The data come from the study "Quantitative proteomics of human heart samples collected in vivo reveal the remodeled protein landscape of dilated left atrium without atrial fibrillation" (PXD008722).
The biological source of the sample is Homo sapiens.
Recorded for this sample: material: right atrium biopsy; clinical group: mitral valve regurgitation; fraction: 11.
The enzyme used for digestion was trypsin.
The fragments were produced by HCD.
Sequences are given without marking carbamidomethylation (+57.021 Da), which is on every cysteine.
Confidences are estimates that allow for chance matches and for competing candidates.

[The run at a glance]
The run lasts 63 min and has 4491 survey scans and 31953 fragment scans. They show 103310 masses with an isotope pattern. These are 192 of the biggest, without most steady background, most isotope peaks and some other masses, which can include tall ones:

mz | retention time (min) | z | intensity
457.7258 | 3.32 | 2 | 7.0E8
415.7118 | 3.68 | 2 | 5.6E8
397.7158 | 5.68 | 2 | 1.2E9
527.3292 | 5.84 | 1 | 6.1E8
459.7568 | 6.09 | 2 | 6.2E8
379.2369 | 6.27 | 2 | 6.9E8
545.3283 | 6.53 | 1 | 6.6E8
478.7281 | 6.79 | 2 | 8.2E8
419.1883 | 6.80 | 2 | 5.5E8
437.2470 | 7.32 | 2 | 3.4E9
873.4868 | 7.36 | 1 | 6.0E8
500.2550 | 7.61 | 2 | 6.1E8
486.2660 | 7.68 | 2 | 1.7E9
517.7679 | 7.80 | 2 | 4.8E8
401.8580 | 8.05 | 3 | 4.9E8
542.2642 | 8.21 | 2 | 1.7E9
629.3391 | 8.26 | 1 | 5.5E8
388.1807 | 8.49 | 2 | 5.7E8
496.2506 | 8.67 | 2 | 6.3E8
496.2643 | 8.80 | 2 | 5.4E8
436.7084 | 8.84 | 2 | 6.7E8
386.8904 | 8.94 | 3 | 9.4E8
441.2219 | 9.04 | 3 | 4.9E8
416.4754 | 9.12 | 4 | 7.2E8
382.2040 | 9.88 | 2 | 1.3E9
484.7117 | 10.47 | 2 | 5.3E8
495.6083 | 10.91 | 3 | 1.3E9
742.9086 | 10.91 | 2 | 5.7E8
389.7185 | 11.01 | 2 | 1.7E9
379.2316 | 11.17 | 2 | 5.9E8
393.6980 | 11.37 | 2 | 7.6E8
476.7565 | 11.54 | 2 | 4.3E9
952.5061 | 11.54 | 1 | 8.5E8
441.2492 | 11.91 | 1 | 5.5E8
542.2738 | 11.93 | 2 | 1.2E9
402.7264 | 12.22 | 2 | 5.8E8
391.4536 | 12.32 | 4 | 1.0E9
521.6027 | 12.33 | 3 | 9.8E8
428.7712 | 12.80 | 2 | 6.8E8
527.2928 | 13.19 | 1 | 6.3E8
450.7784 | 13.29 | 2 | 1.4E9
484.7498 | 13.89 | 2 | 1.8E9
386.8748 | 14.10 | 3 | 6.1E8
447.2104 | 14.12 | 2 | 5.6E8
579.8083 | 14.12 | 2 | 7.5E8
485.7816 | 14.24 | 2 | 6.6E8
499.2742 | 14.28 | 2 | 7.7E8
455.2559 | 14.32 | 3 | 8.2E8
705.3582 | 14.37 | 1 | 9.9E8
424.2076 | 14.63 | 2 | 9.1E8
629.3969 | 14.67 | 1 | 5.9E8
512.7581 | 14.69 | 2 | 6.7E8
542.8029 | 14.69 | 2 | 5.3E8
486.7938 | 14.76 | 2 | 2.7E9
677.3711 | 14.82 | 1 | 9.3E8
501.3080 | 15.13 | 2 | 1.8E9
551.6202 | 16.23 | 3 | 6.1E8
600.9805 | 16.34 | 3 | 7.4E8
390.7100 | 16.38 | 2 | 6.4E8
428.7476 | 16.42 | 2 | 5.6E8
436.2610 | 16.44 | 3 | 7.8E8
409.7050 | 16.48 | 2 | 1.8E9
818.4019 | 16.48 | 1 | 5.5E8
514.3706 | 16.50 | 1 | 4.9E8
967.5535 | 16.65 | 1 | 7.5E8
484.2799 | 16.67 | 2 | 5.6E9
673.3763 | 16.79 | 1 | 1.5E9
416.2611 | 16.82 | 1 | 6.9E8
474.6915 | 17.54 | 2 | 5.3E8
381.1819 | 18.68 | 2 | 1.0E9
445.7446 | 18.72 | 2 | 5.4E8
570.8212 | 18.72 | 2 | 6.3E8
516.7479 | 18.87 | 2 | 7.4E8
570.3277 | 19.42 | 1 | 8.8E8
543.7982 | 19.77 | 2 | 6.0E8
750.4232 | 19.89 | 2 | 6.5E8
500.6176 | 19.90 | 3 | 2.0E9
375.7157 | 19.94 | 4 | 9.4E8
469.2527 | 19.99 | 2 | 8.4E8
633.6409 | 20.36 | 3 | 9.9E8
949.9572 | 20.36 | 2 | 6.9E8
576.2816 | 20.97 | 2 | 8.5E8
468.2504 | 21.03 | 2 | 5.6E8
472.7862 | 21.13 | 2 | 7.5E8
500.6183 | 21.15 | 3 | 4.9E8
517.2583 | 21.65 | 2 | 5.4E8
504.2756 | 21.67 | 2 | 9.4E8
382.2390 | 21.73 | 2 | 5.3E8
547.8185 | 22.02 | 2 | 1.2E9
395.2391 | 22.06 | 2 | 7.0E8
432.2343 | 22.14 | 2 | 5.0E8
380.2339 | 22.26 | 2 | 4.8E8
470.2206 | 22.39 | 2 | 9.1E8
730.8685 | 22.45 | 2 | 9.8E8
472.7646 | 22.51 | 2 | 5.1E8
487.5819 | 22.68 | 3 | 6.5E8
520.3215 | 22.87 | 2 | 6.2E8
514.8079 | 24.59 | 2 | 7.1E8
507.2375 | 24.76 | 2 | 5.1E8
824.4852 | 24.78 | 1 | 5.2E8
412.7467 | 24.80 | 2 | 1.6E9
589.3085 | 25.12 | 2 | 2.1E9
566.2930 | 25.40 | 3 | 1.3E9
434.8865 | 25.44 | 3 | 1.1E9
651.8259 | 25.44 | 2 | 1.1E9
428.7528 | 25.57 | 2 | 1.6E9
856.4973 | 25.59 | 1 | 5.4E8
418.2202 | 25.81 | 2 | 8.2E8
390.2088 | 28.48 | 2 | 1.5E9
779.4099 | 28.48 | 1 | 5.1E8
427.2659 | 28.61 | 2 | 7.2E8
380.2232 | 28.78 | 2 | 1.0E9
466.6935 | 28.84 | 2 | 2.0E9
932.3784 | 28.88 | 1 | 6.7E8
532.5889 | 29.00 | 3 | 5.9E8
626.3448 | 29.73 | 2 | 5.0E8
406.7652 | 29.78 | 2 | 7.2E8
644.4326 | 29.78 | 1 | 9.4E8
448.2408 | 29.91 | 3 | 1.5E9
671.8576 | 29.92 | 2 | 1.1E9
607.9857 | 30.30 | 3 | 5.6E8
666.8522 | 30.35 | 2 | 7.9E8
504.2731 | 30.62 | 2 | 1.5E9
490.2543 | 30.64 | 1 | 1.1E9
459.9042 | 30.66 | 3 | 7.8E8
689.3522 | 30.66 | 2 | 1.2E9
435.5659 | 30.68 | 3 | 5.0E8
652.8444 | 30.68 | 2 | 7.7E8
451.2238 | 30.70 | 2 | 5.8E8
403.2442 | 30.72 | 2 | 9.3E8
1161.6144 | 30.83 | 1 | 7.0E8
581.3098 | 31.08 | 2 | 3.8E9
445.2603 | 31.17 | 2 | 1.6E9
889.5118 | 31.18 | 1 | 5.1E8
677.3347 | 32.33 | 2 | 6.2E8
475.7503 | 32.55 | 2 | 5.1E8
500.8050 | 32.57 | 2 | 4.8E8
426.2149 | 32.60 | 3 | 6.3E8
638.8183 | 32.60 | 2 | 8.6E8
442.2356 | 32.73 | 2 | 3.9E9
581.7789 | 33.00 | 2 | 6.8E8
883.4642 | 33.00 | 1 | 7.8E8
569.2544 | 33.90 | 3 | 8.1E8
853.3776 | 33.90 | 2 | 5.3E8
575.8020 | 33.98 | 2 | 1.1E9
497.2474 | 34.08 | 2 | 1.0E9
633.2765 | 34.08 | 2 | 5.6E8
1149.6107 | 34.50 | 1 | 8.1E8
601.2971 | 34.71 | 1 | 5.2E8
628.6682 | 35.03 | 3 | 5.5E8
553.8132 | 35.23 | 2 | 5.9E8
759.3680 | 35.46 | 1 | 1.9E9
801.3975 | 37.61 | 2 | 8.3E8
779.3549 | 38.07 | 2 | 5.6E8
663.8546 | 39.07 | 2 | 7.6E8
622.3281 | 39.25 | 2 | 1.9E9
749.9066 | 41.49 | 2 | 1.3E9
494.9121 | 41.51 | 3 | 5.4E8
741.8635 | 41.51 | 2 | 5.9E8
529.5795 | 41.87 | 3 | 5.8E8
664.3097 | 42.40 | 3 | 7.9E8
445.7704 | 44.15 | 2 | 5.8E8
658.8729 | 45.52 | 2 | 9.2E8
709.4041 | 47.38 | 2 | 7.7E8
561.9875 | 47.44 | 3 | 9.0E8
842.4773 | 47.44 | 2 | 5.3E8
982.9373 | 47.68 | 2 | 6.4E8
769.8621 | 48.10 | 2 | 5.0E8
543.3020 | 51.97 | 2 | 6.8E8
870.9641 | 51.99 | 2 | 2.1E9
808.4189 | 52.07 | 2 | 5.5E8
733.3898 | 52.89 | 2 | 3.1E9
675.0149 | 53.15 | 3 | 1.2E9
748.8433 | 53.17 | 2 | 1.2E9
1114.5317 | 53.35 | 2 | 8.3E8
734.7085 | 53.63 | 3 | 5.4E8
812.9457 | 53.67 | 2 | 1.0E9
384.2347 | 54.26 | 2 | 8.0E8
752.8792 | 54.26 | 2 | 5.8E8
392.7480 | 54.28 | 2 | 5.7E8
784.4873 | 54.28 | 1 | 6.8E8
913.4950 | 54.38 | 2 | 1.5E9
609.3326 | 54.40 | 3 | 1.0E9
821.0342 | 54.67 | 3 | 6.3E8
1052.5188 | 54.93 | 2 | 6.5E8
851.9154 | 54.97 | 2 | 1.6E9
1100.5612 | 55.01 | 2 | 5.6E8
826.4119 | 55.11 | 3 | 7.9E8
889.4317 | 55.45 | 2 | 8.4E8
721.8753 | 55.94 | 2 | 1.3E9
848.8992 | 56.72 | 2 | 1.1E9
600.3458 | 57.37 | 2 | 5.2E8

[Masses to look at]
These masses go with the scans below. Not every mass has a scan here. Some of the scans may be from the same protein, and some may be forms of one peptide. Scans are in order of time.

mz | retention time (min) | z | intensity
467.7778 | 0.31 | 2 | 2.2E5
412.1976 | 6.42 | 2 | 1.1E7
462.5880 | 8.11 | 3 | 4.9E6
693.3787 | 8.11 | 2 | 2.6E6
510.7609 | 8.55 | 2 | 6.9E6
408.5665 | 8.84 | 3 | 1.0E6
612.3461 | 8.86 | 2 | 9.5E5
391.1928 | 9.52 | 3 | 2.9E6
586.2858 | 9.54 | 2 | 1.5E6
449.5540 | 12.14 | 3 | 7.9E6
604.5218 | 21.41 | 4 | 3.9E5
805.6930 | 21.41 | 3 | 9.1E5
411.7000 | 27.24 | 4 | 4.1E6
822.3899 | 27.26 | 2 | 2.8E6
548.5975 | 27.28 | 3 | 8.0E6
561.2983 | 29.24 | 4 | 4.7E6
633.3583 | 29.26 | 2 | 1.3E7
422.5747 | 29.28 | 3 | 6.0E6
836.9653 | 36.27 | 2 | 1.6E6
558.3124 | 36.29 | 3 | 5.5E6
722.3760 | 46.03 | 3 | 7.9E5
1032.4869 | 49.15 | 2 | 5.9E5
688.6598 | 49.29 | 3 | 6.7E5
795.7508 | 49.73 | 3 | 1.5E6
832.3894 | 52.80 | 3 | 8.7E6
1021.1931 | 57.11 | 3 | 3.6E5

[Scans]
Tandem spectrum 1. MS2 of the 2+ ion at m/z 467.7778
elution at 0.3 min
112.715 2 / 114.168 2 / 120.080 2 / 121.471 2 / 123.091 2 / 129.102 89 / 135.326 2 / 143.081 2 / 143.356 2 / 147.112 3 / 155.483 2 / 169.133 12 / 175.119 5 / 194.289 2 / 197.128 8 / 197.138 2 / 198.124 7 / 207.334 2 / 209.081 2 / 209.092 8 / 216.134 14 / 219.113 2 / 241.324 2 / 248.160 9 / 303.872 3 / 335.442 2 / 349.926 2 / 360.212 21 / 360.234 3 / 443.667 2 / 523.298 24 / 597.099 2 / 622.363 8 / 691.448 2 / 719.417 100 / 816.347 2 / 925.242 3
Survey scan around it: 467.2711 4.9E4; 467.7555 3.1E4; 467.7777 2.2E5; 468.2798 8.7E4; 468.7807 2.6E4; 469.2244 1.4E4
Marked peaks: y1 +R = 175.119; y3 +GK = 360.234; y4 +Y = 523.298; y5 +V = 622.363; y6 +P = 719.417; y6++ = 360.212; b2 +SK = 216.134; b2-H2O = 198.124; PV-CO internal = 169.133; PV internal = 197.128
Best candidate: SKPVYGKR
Reliability: confident

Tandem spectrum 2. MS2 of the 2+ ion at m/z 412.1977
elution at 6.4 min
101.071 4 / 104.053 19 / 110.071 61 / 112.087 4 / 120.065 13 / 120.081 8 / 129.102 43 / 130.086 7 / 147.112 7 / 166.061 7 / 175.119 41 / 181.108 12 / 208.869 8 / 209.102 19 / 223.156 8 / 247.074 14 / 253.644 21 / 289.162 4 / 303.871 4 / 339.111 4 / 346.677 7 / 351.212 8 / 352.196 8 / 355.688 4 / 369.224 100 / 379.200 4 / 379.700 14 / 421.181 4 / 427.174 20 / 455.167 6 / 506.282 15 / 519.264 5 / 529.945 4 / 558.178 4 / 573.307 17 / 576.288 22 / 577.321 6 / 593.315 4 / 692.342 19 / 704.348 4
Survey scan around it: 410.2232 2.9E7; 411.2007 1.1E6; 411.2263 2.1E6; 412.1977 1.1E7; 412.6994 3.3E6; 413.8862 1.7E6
Marked peaks: y1 +R = 175.119; y3 +PP = 369.224; y4 +H = 506.282; y4++ = 253.644; y5 +A = 577.321; y5++ = 289.162; y6 +D = 692.342; y6++ = 346.677; b2 +MD = 247.074; b4 +AH = 455.167; y3-H2O = 351.212; y3-NH3 = 352.196; a4 = 427.174; AH-CO internal = 181.108; AH internal = 209.102; DAHP internal = 421.181; imm. M = 104.053; imm. H = 110.071; imm. R-NH3 = 112.087
Best candidate: MDAHPPR
Reliability: confident

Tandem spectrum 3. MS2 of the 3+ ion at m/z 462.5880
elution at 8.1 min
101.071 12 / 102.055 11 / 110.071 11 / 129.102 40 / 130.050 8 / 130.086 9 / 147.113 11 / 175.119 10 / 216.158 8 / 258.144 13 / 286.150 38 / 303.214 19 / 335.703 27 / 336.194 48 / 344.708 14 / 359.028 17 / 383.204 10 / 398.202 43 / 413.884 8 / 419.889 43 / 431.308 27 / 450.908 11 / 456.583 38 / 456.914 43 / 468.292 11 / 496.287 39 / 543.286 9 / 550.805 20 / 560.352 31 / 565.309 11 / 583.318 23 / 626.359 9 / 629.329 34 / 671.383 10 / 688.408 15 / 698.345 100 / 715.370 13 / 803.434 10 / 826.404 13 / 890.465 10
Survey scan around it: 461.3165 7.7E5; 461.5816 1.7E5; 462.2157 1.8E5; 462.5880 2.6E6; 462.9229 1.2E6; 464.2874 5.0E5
Marked peaks: y1 +K = 147.113; y2 +R = 303.214; y3 +K = 431.308; y3++ = 216.158; y4 +E = 560.352; y5 +Q = 688.408; y5++ = 344.708; y6 +D = 803.434; y7 +S = 890.465; y9++ +PL = 550.805; b1 +(ac)-S = 130.050; b2 +R = 286.150; b3 +P = 383.204; b4 +L = 496.287; b5 +S = 583.318; b6 +D = 698.345; b7 +Q = 826.404; y1-H2O = 129.102; y1-NH3 = 130.086; y5-NH3 = 671.383; y5-H2O++ = 335.703; y5-NH3++ = 336.194; b5-H2O = 565.309; a1 = 102.055; a4 = 468.292; precursor-H2O+++ = 456.583; precursor-NH3+++ = 456.914; EK internal = 258.144; imm. Q = 101.071
Best candidate: (ac)-SRPLSDQEKRK
Reliability: confident

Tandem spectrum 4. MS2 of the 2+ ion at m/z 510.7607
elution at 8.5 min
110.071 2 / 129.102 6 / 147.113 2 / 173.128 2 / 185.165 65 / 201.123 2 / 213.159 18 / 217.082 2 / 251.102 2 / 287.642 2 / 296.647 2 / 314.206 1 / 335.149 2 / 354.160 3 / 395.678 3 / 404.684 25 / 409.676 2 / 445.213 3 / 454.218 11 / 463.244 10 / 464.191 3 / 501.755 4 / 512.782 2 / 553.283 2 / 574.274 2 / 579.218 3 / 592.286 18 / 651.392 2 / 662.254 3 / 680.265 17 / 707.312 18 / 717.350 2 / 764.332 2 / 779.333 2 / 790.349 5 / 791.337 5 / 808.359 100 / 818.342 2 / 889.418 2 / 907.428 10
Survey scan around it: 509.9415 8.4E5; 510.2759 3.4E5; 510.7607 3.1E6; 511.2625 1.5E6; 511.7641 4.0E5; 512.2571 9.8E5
Marked peaks: y1 +K = 147.113; y3 +CR = 463.244; y4 +E = 592.286; y4++ = 296.647; y5 +D = 707.312; y5++ = 354.160; y6 +T = 808.359; y6++ = 404.684; y7 +V = 907.428; y7++ = 454.218; b2 +LV = 213.159; b3 +T = 314.206; y1-H2O = 129.102; y4-H2O = 574.274; y4-H2O++ = 287.642; y6-H2O = 790.349; y6-NH3 = 791.337; y6-H2O++ = 395.678; y7-H2O = 889.418; y7-H2O++ = 445.213; a2 = 185.165; precursor-H2O++ = 501.755; VT-CO internal = 173.128; VT internal = 201.123; TD internal = 217.082
Best candidate: LVTDECRK
Reliability: confident

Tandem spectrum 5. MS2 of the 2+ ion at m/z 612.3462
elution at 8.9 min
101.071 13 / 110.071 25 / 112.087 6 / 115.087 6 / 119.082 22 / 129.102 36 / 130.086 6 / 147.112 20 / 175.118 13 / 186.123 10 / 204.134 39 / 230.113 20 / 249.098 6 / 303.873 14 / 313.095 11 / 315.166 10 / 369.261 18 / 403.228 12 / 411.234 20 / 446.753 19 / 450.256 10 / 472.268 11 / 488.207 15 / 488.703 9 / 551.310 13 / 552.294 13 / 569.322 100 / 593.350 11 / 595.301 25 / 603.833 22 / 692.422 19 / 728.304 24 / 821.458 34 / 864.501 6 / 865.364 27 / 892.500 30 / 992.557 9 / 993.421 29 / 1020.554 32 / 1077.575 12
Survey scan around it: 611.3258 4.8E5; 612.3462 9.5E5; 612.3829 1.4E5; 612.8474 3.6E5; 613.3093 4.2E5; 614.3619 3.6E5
Marked peaks: y1 +K = 147.112; y2 +G = 204.134; y4 +AQ = 403.228; b5 = 593.350; b6 +V = 692.422; b7 +E = 821.458; b7++ = 411.234; b8 +A = 892.500; b8++ = 446.753; b9 +Q = 1020.554; b10 +G = 1077.575; y1-H2O = 129.102; y1-NH3 = 130.086; y2-H2O = 186.123; y3-NH3 = 315.166; a8 = 864.501; a9 = 992.557; precursor-NH3++ = 603.833; imm. Q = 101.071; imm. H = 110.071; imm. R-NH3 = 112.087
Best candidate: HRVTVVEAQGK
Reliability: confident

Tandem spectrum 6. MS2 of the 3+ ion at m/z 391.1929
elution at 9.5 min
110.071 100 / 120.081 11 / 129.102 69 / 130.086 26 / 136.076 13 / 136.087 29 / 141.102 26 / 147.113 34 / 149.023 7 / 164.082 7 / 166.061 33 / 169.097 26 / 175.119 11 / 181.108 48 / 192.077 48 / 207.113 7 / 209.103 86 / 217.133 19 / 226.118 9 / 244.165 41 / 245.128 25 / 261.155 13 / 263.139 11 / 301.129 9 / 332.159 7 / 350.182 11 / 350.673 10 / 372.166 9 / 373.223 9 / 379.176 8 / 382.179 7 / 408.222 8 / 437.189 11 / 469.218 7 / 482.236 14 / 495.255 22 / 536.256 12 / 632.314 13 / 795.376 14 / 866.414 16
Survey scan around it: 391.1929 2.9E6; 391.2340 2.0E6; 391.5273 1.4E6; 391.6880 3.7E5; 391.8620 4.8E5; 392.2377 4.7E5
Marked peaks: y1 +K = 147.113; y2 +N = 261.155; y3 +F = 408.222; y4 +S = 495.255; y5 +H = 632.314; y6 +Y = 795.376; y7 +A = 866.414; y8++ +P = 482.236; b2 +AH = 209.103; y1-H2O = 129.102; y1-NH3 = 130.086; a2 = 181.108; PA-CO internal = 141.102; PA internal = 169.097; YH internal = 301.129; PAY internal = 332.159; AYH internal = 372.166; HPAY internal = 469.218; imm. H = 110.071; imm. F = 120.081; imm. Y = 136.076
Best candidate: AHPAYHSFNK
Reliability: confident

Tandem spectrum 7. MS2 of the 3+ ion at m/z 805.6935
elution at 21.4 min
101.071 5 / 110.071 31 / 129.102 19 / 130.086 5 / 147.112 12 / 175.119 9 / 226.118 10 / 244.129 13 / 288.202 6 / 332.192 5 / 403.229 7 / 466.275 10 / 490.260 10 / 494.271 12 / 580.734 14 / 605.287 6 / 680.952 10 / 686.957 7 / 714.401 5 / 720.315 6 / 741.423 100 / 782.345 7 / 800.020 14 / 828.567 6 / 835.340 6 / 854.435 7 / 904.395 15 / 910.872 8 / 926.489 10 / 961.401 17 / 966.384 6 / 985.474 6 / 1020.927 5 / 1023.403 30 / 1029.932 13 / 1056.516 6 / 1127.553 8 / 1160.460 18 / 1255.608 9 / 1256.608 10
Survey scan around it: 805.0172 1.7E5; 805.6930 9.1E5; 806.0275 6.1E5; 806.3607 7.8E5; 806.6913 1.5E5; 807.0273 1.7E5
Marked peaks: y1 +K = 147.112; y3 +GQ = 332.192; y5 +GT = 490.260; y6 +D = 605.287; y7 +D = 720.315; y8 +D = 835.340; y9 +M = 966.384; y10 +G = 1023.403; y11 +H = 1160.460; y11++ = 580.734; y18++ = 910.872; y19++ +T = 961.401; y20++ +H = 1029.932; b3 +AAT = 244.129; b5 +LH = 494.271; b9 = 854.435; b10 +M = 985.474; b11 +A = 1056.516; b12 +A = 1127.553; b13 +Q = 1255.608; y1-H2O = 129.102; y1-NH3 = 130.086; y20-H2O++ = 1020.927; b3-H2O = 226.118; a5 = 466.275; precursor-NH3+++ = 800.020; imm. Q = 101.071; imm. H = 110.071; b13 isotope = 1256.608
Best candidate: AATLHTSTAMAAQHGMDDDGTGQK
Reliability: confident

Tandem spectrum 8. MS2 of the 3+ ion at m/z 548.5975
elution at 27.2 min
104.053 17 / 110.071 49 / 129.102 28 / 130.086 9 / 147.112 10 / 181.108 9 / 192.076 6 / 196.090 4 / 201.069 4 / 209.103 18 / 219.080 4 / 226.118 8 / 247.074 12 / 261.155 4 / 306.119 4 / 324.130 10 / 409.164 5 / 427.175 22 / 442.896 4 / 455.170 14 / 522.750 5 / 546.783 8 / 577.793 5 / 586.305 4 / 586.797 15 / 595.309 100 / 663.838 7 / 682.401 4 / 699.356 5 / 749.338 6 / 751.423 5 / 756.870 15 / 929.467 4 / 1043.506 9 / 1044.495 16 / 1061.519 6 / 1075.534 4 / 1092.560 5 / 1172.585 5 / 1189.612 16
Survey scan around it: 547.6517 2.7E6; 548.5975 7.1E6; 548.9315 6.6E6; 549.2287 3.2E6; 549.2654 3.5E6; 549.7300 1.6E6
Compared with scan 2, the neutral mass is about 820.39 Da heavier. The peaks in common include scan 2's b2 and b4. Shifted by that mass, divided by the ion's charge: that scan's y3 to 1189.612 (y10 here), y4++ to 663.838 (y11++ here), y5++ to 699.356 (y12++ here), y6++ to 756.870 (y13++ here).
Marked peaks: y1 +K = 147.112; y2 +N = 261.155; y9 = 1092.560; y9++ = 546.783; y10 +P = 1189.612; y10++ = 595.309; y11++ +H = 663.838; y11+++ = 442.896; y12++ +A = 699.356; y13++ +D = 756.870; b2 +MD = 247.074; b4 +AH = 455.170; b13++ = 749.338; y1-H2O = 129.102; y1-NH3 = 130.086; y9-NH3 = 1075.534; y10-NH3 = 1172.585; y10-H2O++ = 586.305; y10-NH3++ = 586.797; a2 = 219.080; a4 = 427.175; AH-CO internal = 181.108; AH internal = 209.103; DAH internal = 324.130; PPRLFA internal = 682.401; imm. M = 104.053; imm. H = 110.071
Best candidate: MDAHPPRLFACSNK
Reliability: confident

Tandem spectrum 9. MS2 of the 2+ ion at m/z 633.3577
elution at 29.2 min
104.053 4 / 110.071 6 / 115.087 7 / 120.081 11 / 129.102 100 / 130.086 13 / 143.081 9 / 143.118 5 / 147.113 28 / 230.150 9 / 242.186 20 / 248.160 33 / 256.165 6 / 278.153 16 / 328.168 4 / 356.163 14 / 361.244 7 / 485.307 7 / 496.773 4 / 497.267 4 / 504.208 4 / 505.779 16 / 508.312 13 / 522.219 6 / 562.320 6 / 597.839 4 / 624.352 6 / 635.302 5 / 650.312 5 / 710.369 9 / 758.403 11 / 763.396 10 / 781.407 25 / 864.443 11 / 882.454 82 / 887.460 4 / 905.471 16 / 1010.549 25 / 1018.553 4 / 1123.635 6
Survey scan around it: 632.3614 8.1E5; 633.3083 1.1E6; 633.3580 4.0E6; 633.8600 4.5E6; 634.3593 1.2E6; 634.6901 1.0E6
Marked peaks: y1 +K = 147.113; y2 +T = 248.160; y3 +I = 361.244; y4 +F = 508.312; y6 +SD = 710.369; y7 +A = 781.407; y8 +T = 882.454; y9 +K = 1010.549; y9++ = 505.779; y10 +L = 1123.635; y10++ = 562.320; y11++ +A = 597.839; b2 +AA = 143.081; b3 +L = 256.165; b5 +KT = 485.307; b8 +ASD = 758.403; b9 +F = 905.471; b10 +I = 1018.553; y1-H2O = 129.102; y1-NH3 = 130.086; y2-H2O = 230.150; y7-H2O = 763.396; y8-H2O = 864.443; y9-H2O++ = 496.773; y9-NH3++ = 497.267; b9-H2O = 887.460; a2 = 115.087; precursor-H2O++ = 624.352; LK internal = 242.186; imm. F = 120.081
Best candidate: AALKTASDFITK
Reliability: confident

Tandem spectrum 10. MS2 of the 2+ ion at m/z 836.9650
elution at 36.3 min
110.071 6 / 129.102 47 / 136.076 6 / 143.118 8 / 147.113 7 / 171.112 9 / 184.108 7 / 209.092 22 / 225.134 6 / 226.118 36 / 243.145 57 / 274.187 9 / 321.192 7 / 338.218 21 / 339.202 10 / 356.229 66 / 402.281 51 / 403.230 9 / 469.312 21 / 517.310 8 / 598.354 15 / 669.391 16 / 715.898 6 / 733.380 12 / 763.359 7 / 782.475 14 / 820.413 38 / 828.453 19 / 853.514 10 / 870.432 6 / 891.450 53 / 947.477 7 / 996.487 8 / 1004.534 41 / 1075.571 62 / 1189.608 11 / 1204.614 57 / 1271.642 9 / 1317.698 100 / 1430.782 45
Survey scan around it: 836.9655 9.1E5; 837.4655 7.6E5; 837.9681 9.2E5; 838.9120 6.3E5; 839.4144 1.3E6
Marked peaks: y1 +K = 147.113; y3 +VR = 402.281; y4 +D = 517.310; y6 +SE = 733.380; y7 +S = 820.413; y8 +A = 891.450; y9 +L = 1004.534; y10 +A = 1075.571; y11 +E = 1204.614; y12 +L = 1317.698; y13 +I = 1430.782; y13++ = 715.898; b2 +NK = 243.145; b3 +I = 356.229; b4 +L = 469.312; b5 +E = 598.354; b6 +A = 669.391; b7 +L = 782.475; b8 +A = 853.514; b12 = 1271.642; y1-H2O = 129.102; b2-H2O = 225.134; b2-NH3 = 226.118; b3-H2O = 338.218; b3-NH3 = 339.202; precursor-NH3++ = 828.453
Best candidate: NKILEALASSEDVRK
Reliability: confident

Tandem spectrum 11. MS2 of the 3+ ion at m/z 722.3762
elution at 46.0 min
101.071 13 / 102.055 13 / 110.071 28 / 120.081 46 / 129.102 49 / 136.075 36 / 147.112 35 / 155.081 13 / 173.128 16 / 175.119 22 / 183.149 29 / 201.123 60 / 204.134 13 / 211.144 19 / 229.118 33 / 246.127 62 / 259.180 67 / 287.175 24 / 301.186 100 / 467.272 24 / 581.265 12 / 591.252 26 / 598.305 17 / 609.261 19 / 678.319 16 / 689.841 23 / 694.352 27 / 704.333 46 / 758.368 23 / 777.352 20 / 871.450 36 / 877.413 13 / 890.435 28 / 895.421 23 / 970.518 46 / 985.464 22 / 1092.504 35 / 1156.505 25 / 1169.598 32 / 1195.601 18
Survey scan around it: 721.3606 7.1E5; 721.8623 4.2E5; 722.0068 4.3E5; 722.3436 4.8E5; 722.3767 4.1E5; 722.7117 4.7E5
Marked peaks: y1 +K = 147.112; y2 +G = 204.134; y3 +P = 301.186; y9 = 985.464; y11 +PL = 1195.601; y11++ = 598.305; b7 = 758.368; b8 +L = 871.450; b9 +V = 970.518; y1-H2O = 129.102; imm. E = 102.055; imm. Y = 136.075
Best candidate: SNEGKELLVPLTSSM(ox)YVPGK
Reliability: fairly confident

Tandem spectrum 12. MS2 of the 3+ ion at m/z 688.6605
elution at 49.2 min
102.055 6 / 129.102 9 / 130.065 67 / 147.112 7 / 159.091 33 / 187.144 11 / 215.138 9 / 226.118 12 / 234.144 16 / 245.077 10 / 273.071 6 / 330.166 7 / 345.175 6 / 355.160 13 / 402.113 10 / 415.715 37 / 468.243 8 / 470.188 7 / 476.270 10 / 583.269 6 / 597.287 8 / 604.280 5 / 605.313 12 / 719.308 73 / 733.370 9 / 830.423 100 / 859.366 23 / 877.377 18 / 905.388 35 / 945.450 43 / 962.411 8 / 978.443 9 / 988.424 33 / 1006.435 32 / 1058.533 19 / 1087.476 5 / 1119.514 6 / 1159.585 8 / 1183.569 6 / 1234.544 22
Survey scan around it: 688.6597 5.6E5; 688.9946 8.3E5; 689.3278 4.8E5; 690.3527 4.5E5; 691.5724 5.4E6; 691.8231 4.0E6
Marked peaks: y1 +K = 147.112; y2 +S = 234.144; y4 +LE = 476.270; y5 +E = 605.313; y6 +Q = 733.370; y7 +P = 830.423; y7++ = 415.715; y8 +D = 945.450; y9 +L = 1058.533; y10 +T = 1159.585; b5 = 604.280; b6 +D = 719.308; b7 +W = 905.388; b8 +T = 1006.435; b9 +L = 1119.514; b10 +D = 1234.544; y1-H2O = 129.102; y3-H2O = 345.175; b8-H2O = 988.424; a8 = 978.443; TL-CO internal = 187.144; TL internal = 215.138; PQ internal = 226.118; TLD internal = 330.166; PQE internal = 355.160; PQEL internal = 468.243; DPQE internal = 470.188; PQELE internal = 597.287; imm. E = 102.055; imm. W = 159.091
Best candidate: RWSSSDWTLDPQELESK
Reliability: confident

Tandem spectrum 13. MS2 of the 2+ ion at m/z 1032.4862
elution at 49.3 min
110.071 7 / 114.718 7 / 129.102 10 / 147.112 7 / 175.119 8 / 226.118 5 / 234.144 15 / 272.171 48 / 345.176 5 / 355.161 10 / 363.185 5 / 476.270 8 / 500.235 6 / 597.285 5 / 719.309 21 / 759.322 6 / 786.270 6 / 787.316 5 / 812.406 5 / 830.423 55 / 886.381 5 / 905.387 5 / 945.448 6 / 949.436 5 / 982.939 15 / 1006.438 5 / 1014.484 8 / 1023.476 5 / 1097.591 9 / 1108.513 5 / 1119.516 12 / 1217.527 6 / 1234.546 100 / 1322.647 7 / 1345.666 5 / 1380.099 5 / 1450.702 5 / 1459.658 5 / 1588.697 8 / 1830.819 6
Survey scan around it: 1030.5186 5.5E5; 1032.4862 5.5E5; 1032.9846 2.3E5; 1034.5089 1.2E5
The same neutral mass as scan 12, in a different charge state and at about the same time. Recurring here: that scan's b8, b9, b10, y1, y2, y4, y7 and y8.
Marked peaks: y1 +K = 147.112; y2 +S = 234.144; y3 +E = 363.185; y4 +L = 476.270; y7 +PQE = 830.423; y8 +D = 945.448; y11 +WTL = 1345.666; b6 = 719.309; b7 +W = 905.387; b8 +T = 1006.438; b9 +L = 1119.516; b10 +D = 1234.546; b12 +PQ = 1459.658; b13 +E = 1588.697; b15 +LE = 1830.819; y1-H2O = 129.102; y3-H2O = 345.176; y7-H2O = 812.406; b10-NH3 = 1217.527; precursor-H2O++ = 1023.476; PQ internal = 226.118; PQE internal = 355.161; QELE internal = 500.235; PQELE internal = 597.285
Best candidate: RWSSSDWTLDPQELESK
Reliability: confident

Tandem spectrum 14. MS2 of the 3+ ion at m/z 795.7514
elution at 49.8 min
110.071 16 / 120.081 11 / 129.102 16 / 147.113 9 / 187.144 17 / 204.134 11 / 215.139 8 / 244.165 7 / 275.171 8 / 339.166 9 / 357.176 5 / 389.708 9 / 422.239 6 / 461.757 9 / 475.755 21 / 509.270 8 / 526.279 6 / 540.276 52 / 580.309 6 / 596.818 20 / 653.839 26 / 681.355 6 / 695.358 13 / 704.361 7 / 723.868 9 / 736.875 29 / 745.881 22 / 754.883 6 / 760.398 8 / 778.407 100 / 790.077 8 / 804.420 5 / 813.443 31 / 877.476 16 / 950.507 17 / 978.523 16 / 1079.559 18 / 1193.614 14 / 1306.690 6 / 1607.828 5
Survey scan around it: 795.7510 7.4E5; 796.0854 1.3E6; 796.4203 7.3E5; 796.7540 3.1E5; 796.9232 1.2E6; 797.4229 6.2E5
Marked peaks: y1 +K = 147.113; y2 +G = 204.134; y3 +A = 275.171; y4 +F = 422.239; y5 +S = 509.270; y6 +A = 580.309; y7 +T = 681.355; y8 +P = 778.407; y8++ = 389.708; y9 +V = 877.476; y10 +T = 978.523; y12 +NT = 1193.614; b2 +TI = 215.139; b7 = 813.443; b8 +H = 950.507; b8++ = 475.755; b9++ +E = 540.276; b10++ +L = 596.818; b11++ +N = 653.839; b12++ +T = 704.361; b13++ +T = 754.883; b14 +V = 1607.828; b14++ = 804.420; y1-H2O = 129.102; y8-H2O = 760.398; b12-H2O++ = 695.358; b13-H2O++ = 745.881; a2 = 187.144; precursor-NH3+++ = 790.077; ELN-H2O internal = 339.166; ELN internal = 357.176; imm. H = 110.071; imm. F = 120.081
Best candidate: TIDDRIVHELNTTVPTASFAGK
Reliability: confident

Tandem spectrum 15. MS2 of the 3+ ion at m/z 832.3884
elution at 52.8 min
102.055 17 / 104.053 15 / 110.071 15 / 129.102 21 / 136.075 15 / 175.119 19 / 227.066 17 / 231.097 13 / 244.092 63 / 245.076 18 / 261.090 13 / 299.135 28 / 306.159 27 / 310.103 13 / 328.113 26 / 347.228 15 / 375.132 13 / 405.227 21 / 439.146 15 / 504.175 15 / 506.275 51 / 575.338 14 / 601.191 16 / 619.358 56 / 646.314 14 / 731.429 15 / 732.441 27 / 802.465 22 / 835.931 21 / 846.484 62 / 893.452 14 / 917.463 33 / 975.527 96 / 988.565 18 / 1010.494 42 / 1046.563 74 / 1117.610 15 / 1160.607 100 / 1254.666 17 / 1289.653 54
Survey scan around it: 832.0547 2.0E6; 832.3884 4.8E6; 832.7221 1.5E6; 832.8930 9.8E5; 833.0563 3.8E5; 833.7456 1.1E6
Marked peaks: no ion series assigned
Best candidate: no confident match

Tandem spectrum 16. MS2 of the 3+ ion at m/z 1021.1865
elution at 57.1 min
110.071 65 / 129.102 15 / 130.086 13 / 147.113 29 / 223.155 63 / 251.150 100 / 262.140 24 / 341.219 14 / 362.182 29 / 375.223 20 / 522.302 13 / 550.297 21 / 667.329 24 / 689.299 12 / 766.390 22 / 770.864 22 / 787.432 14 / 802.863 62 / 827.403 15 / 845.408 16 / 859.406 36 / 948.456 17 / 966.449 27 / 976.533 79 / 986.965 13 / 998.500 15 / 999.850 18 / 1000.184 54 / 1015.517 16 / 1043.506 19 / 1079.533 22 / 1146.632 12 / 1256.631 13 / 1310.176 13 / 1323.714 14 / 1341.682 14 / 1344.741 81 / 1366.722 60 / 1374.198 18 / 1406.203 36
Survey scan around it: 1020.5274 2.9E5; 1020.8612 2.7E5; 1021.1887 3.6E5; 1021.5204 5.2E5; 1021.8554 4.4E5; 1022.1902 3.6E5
Marked peaks: y1 +K = 147.113; y2 +D = 262.140; y3 +L = 375.223; y5 +YE = 667.329; y6 +V = 766.390; y8 +PI = 976.533; y10 +GI = 1146.632; y12 +PT = 1344.741; y22++ = 1256.631; y24++ +GL = 1341.682; y25++ +E = 1406.203; b2 +HL = 251.150; b5 +EGL = 550.297; b9 = 966.449; b10 +I = 1079.533; b12++ +M(ox)E(na) = 689.299; b14++ +LN = 802.863; b15++ +L = 859.406; b18++ +PTG = 986.965; b19++ +I = 1043.506; y1-H2O = 129.102; y1-NH3 = 130.086; y25-CH4SO++ = 1374.198; b3-H2O = 362.182; a2 = 223.155; a5 = 522.302; precursor-CH4SO+++ = 999.850; precursor-NH3+++ = 1015.517; LNL internal = 341.219; imm. H = 110.071; precursor-CH4SO+++ isotope = 1000.184
Best candidate: HLEGLSEEAIM(ox)ELNLPTGIPIVYELDK plus a sodium ion in place of a proton (+21.982 Da), site not determined
Reliability: fairly confident

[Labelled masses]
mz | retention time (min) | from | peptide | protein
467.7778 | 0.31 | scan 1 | SKPVYGKR | KYAT3
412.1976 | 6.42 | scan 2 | MDAHPPR | GSN
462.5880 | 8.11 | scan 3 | (ac)-SRPLSDQEKRK | PYGM
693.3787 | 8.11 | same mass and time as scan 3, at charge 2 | (ac)-SRPLSDQEKRK | PYGM
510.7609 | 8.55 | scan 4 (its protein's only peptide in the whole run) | LVTDECRK | NT5C3A (rests on one peptide)
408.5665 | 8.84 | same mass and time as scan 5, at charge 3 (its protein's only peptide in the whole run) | HRVTVVEAQGK | RILPL1 (rests on one peptide)
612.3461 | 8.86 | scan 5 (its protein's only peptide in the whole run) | HRVTVVEAQGK | RILPL1 (rests on one peptide)
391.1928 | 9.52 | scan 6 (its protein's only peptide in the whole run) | AHPAYHSFNK | COG2 (rests on one peptide)
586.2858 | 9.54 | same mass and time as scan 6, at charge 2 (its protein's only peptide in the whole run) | AHPAYHSFNK | COG2 (rests on one peptide)
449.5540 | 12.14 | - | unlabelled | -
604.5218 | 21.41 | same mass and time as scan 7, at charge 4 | AATLHTSTAMAAQHGMDDDGTGQK | GSN
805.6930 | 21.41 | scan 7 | AATLHTSTAMAAQHGMDDDGTGQK | GSN
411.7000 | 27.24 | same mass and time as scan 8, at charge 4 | MDAHPPRLFACSNK | GSN
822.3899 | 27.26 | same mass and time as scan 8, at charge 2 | MDAHPPRLFACSNK | GSN
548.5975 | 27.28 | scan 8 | MDAHPPRLFACSNK | GSN
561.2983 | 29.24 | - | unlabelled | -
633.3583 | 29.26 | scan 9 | AALKTASDFITK | GSN
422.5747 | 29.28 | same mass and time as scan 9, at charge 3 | AALKTASDFITK | GSN
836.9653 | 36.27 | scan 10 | NKILEALASSEDVRK | LNPEP
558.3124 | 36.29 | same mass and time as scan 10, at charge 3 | NKILEALASSEDVRK | LNPEP
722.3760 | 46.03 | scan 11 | SNEGKELLVPLTSSM(ox)YVPGK | PFDN5
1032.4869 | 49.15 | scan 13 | RWSSSDWTLDPQELESK | KYAT3
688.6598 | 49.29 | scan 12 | RWSSSDWTLDPQELESK | KYAT3
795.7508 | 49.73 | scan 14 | TIDDRIVHELNTTVPTASFAGK | MIX23
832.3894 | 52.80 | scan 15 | unlabelled | -
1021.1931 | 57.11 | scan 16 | HLEGLSEEAIM(ox)ELNLPTGIPIVYELDK plus a sodium ion in place of a proton (+21.982 Da), site not determined | PGAM1

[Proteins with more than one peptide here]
- Scans 1, 12 and 13: 2 peptides of Kynurenine--oxoglutarate transaminase 3 (KYAT3, Q6YP21). These scans cover residues 180-203 of its 454 residues.
- Scans 2, 7, 8 and 9: 4 peptides of Gelsolin (GSN, P06396). These scans cover residues 357-368, 424-447 and 662-675 of its 782 residues.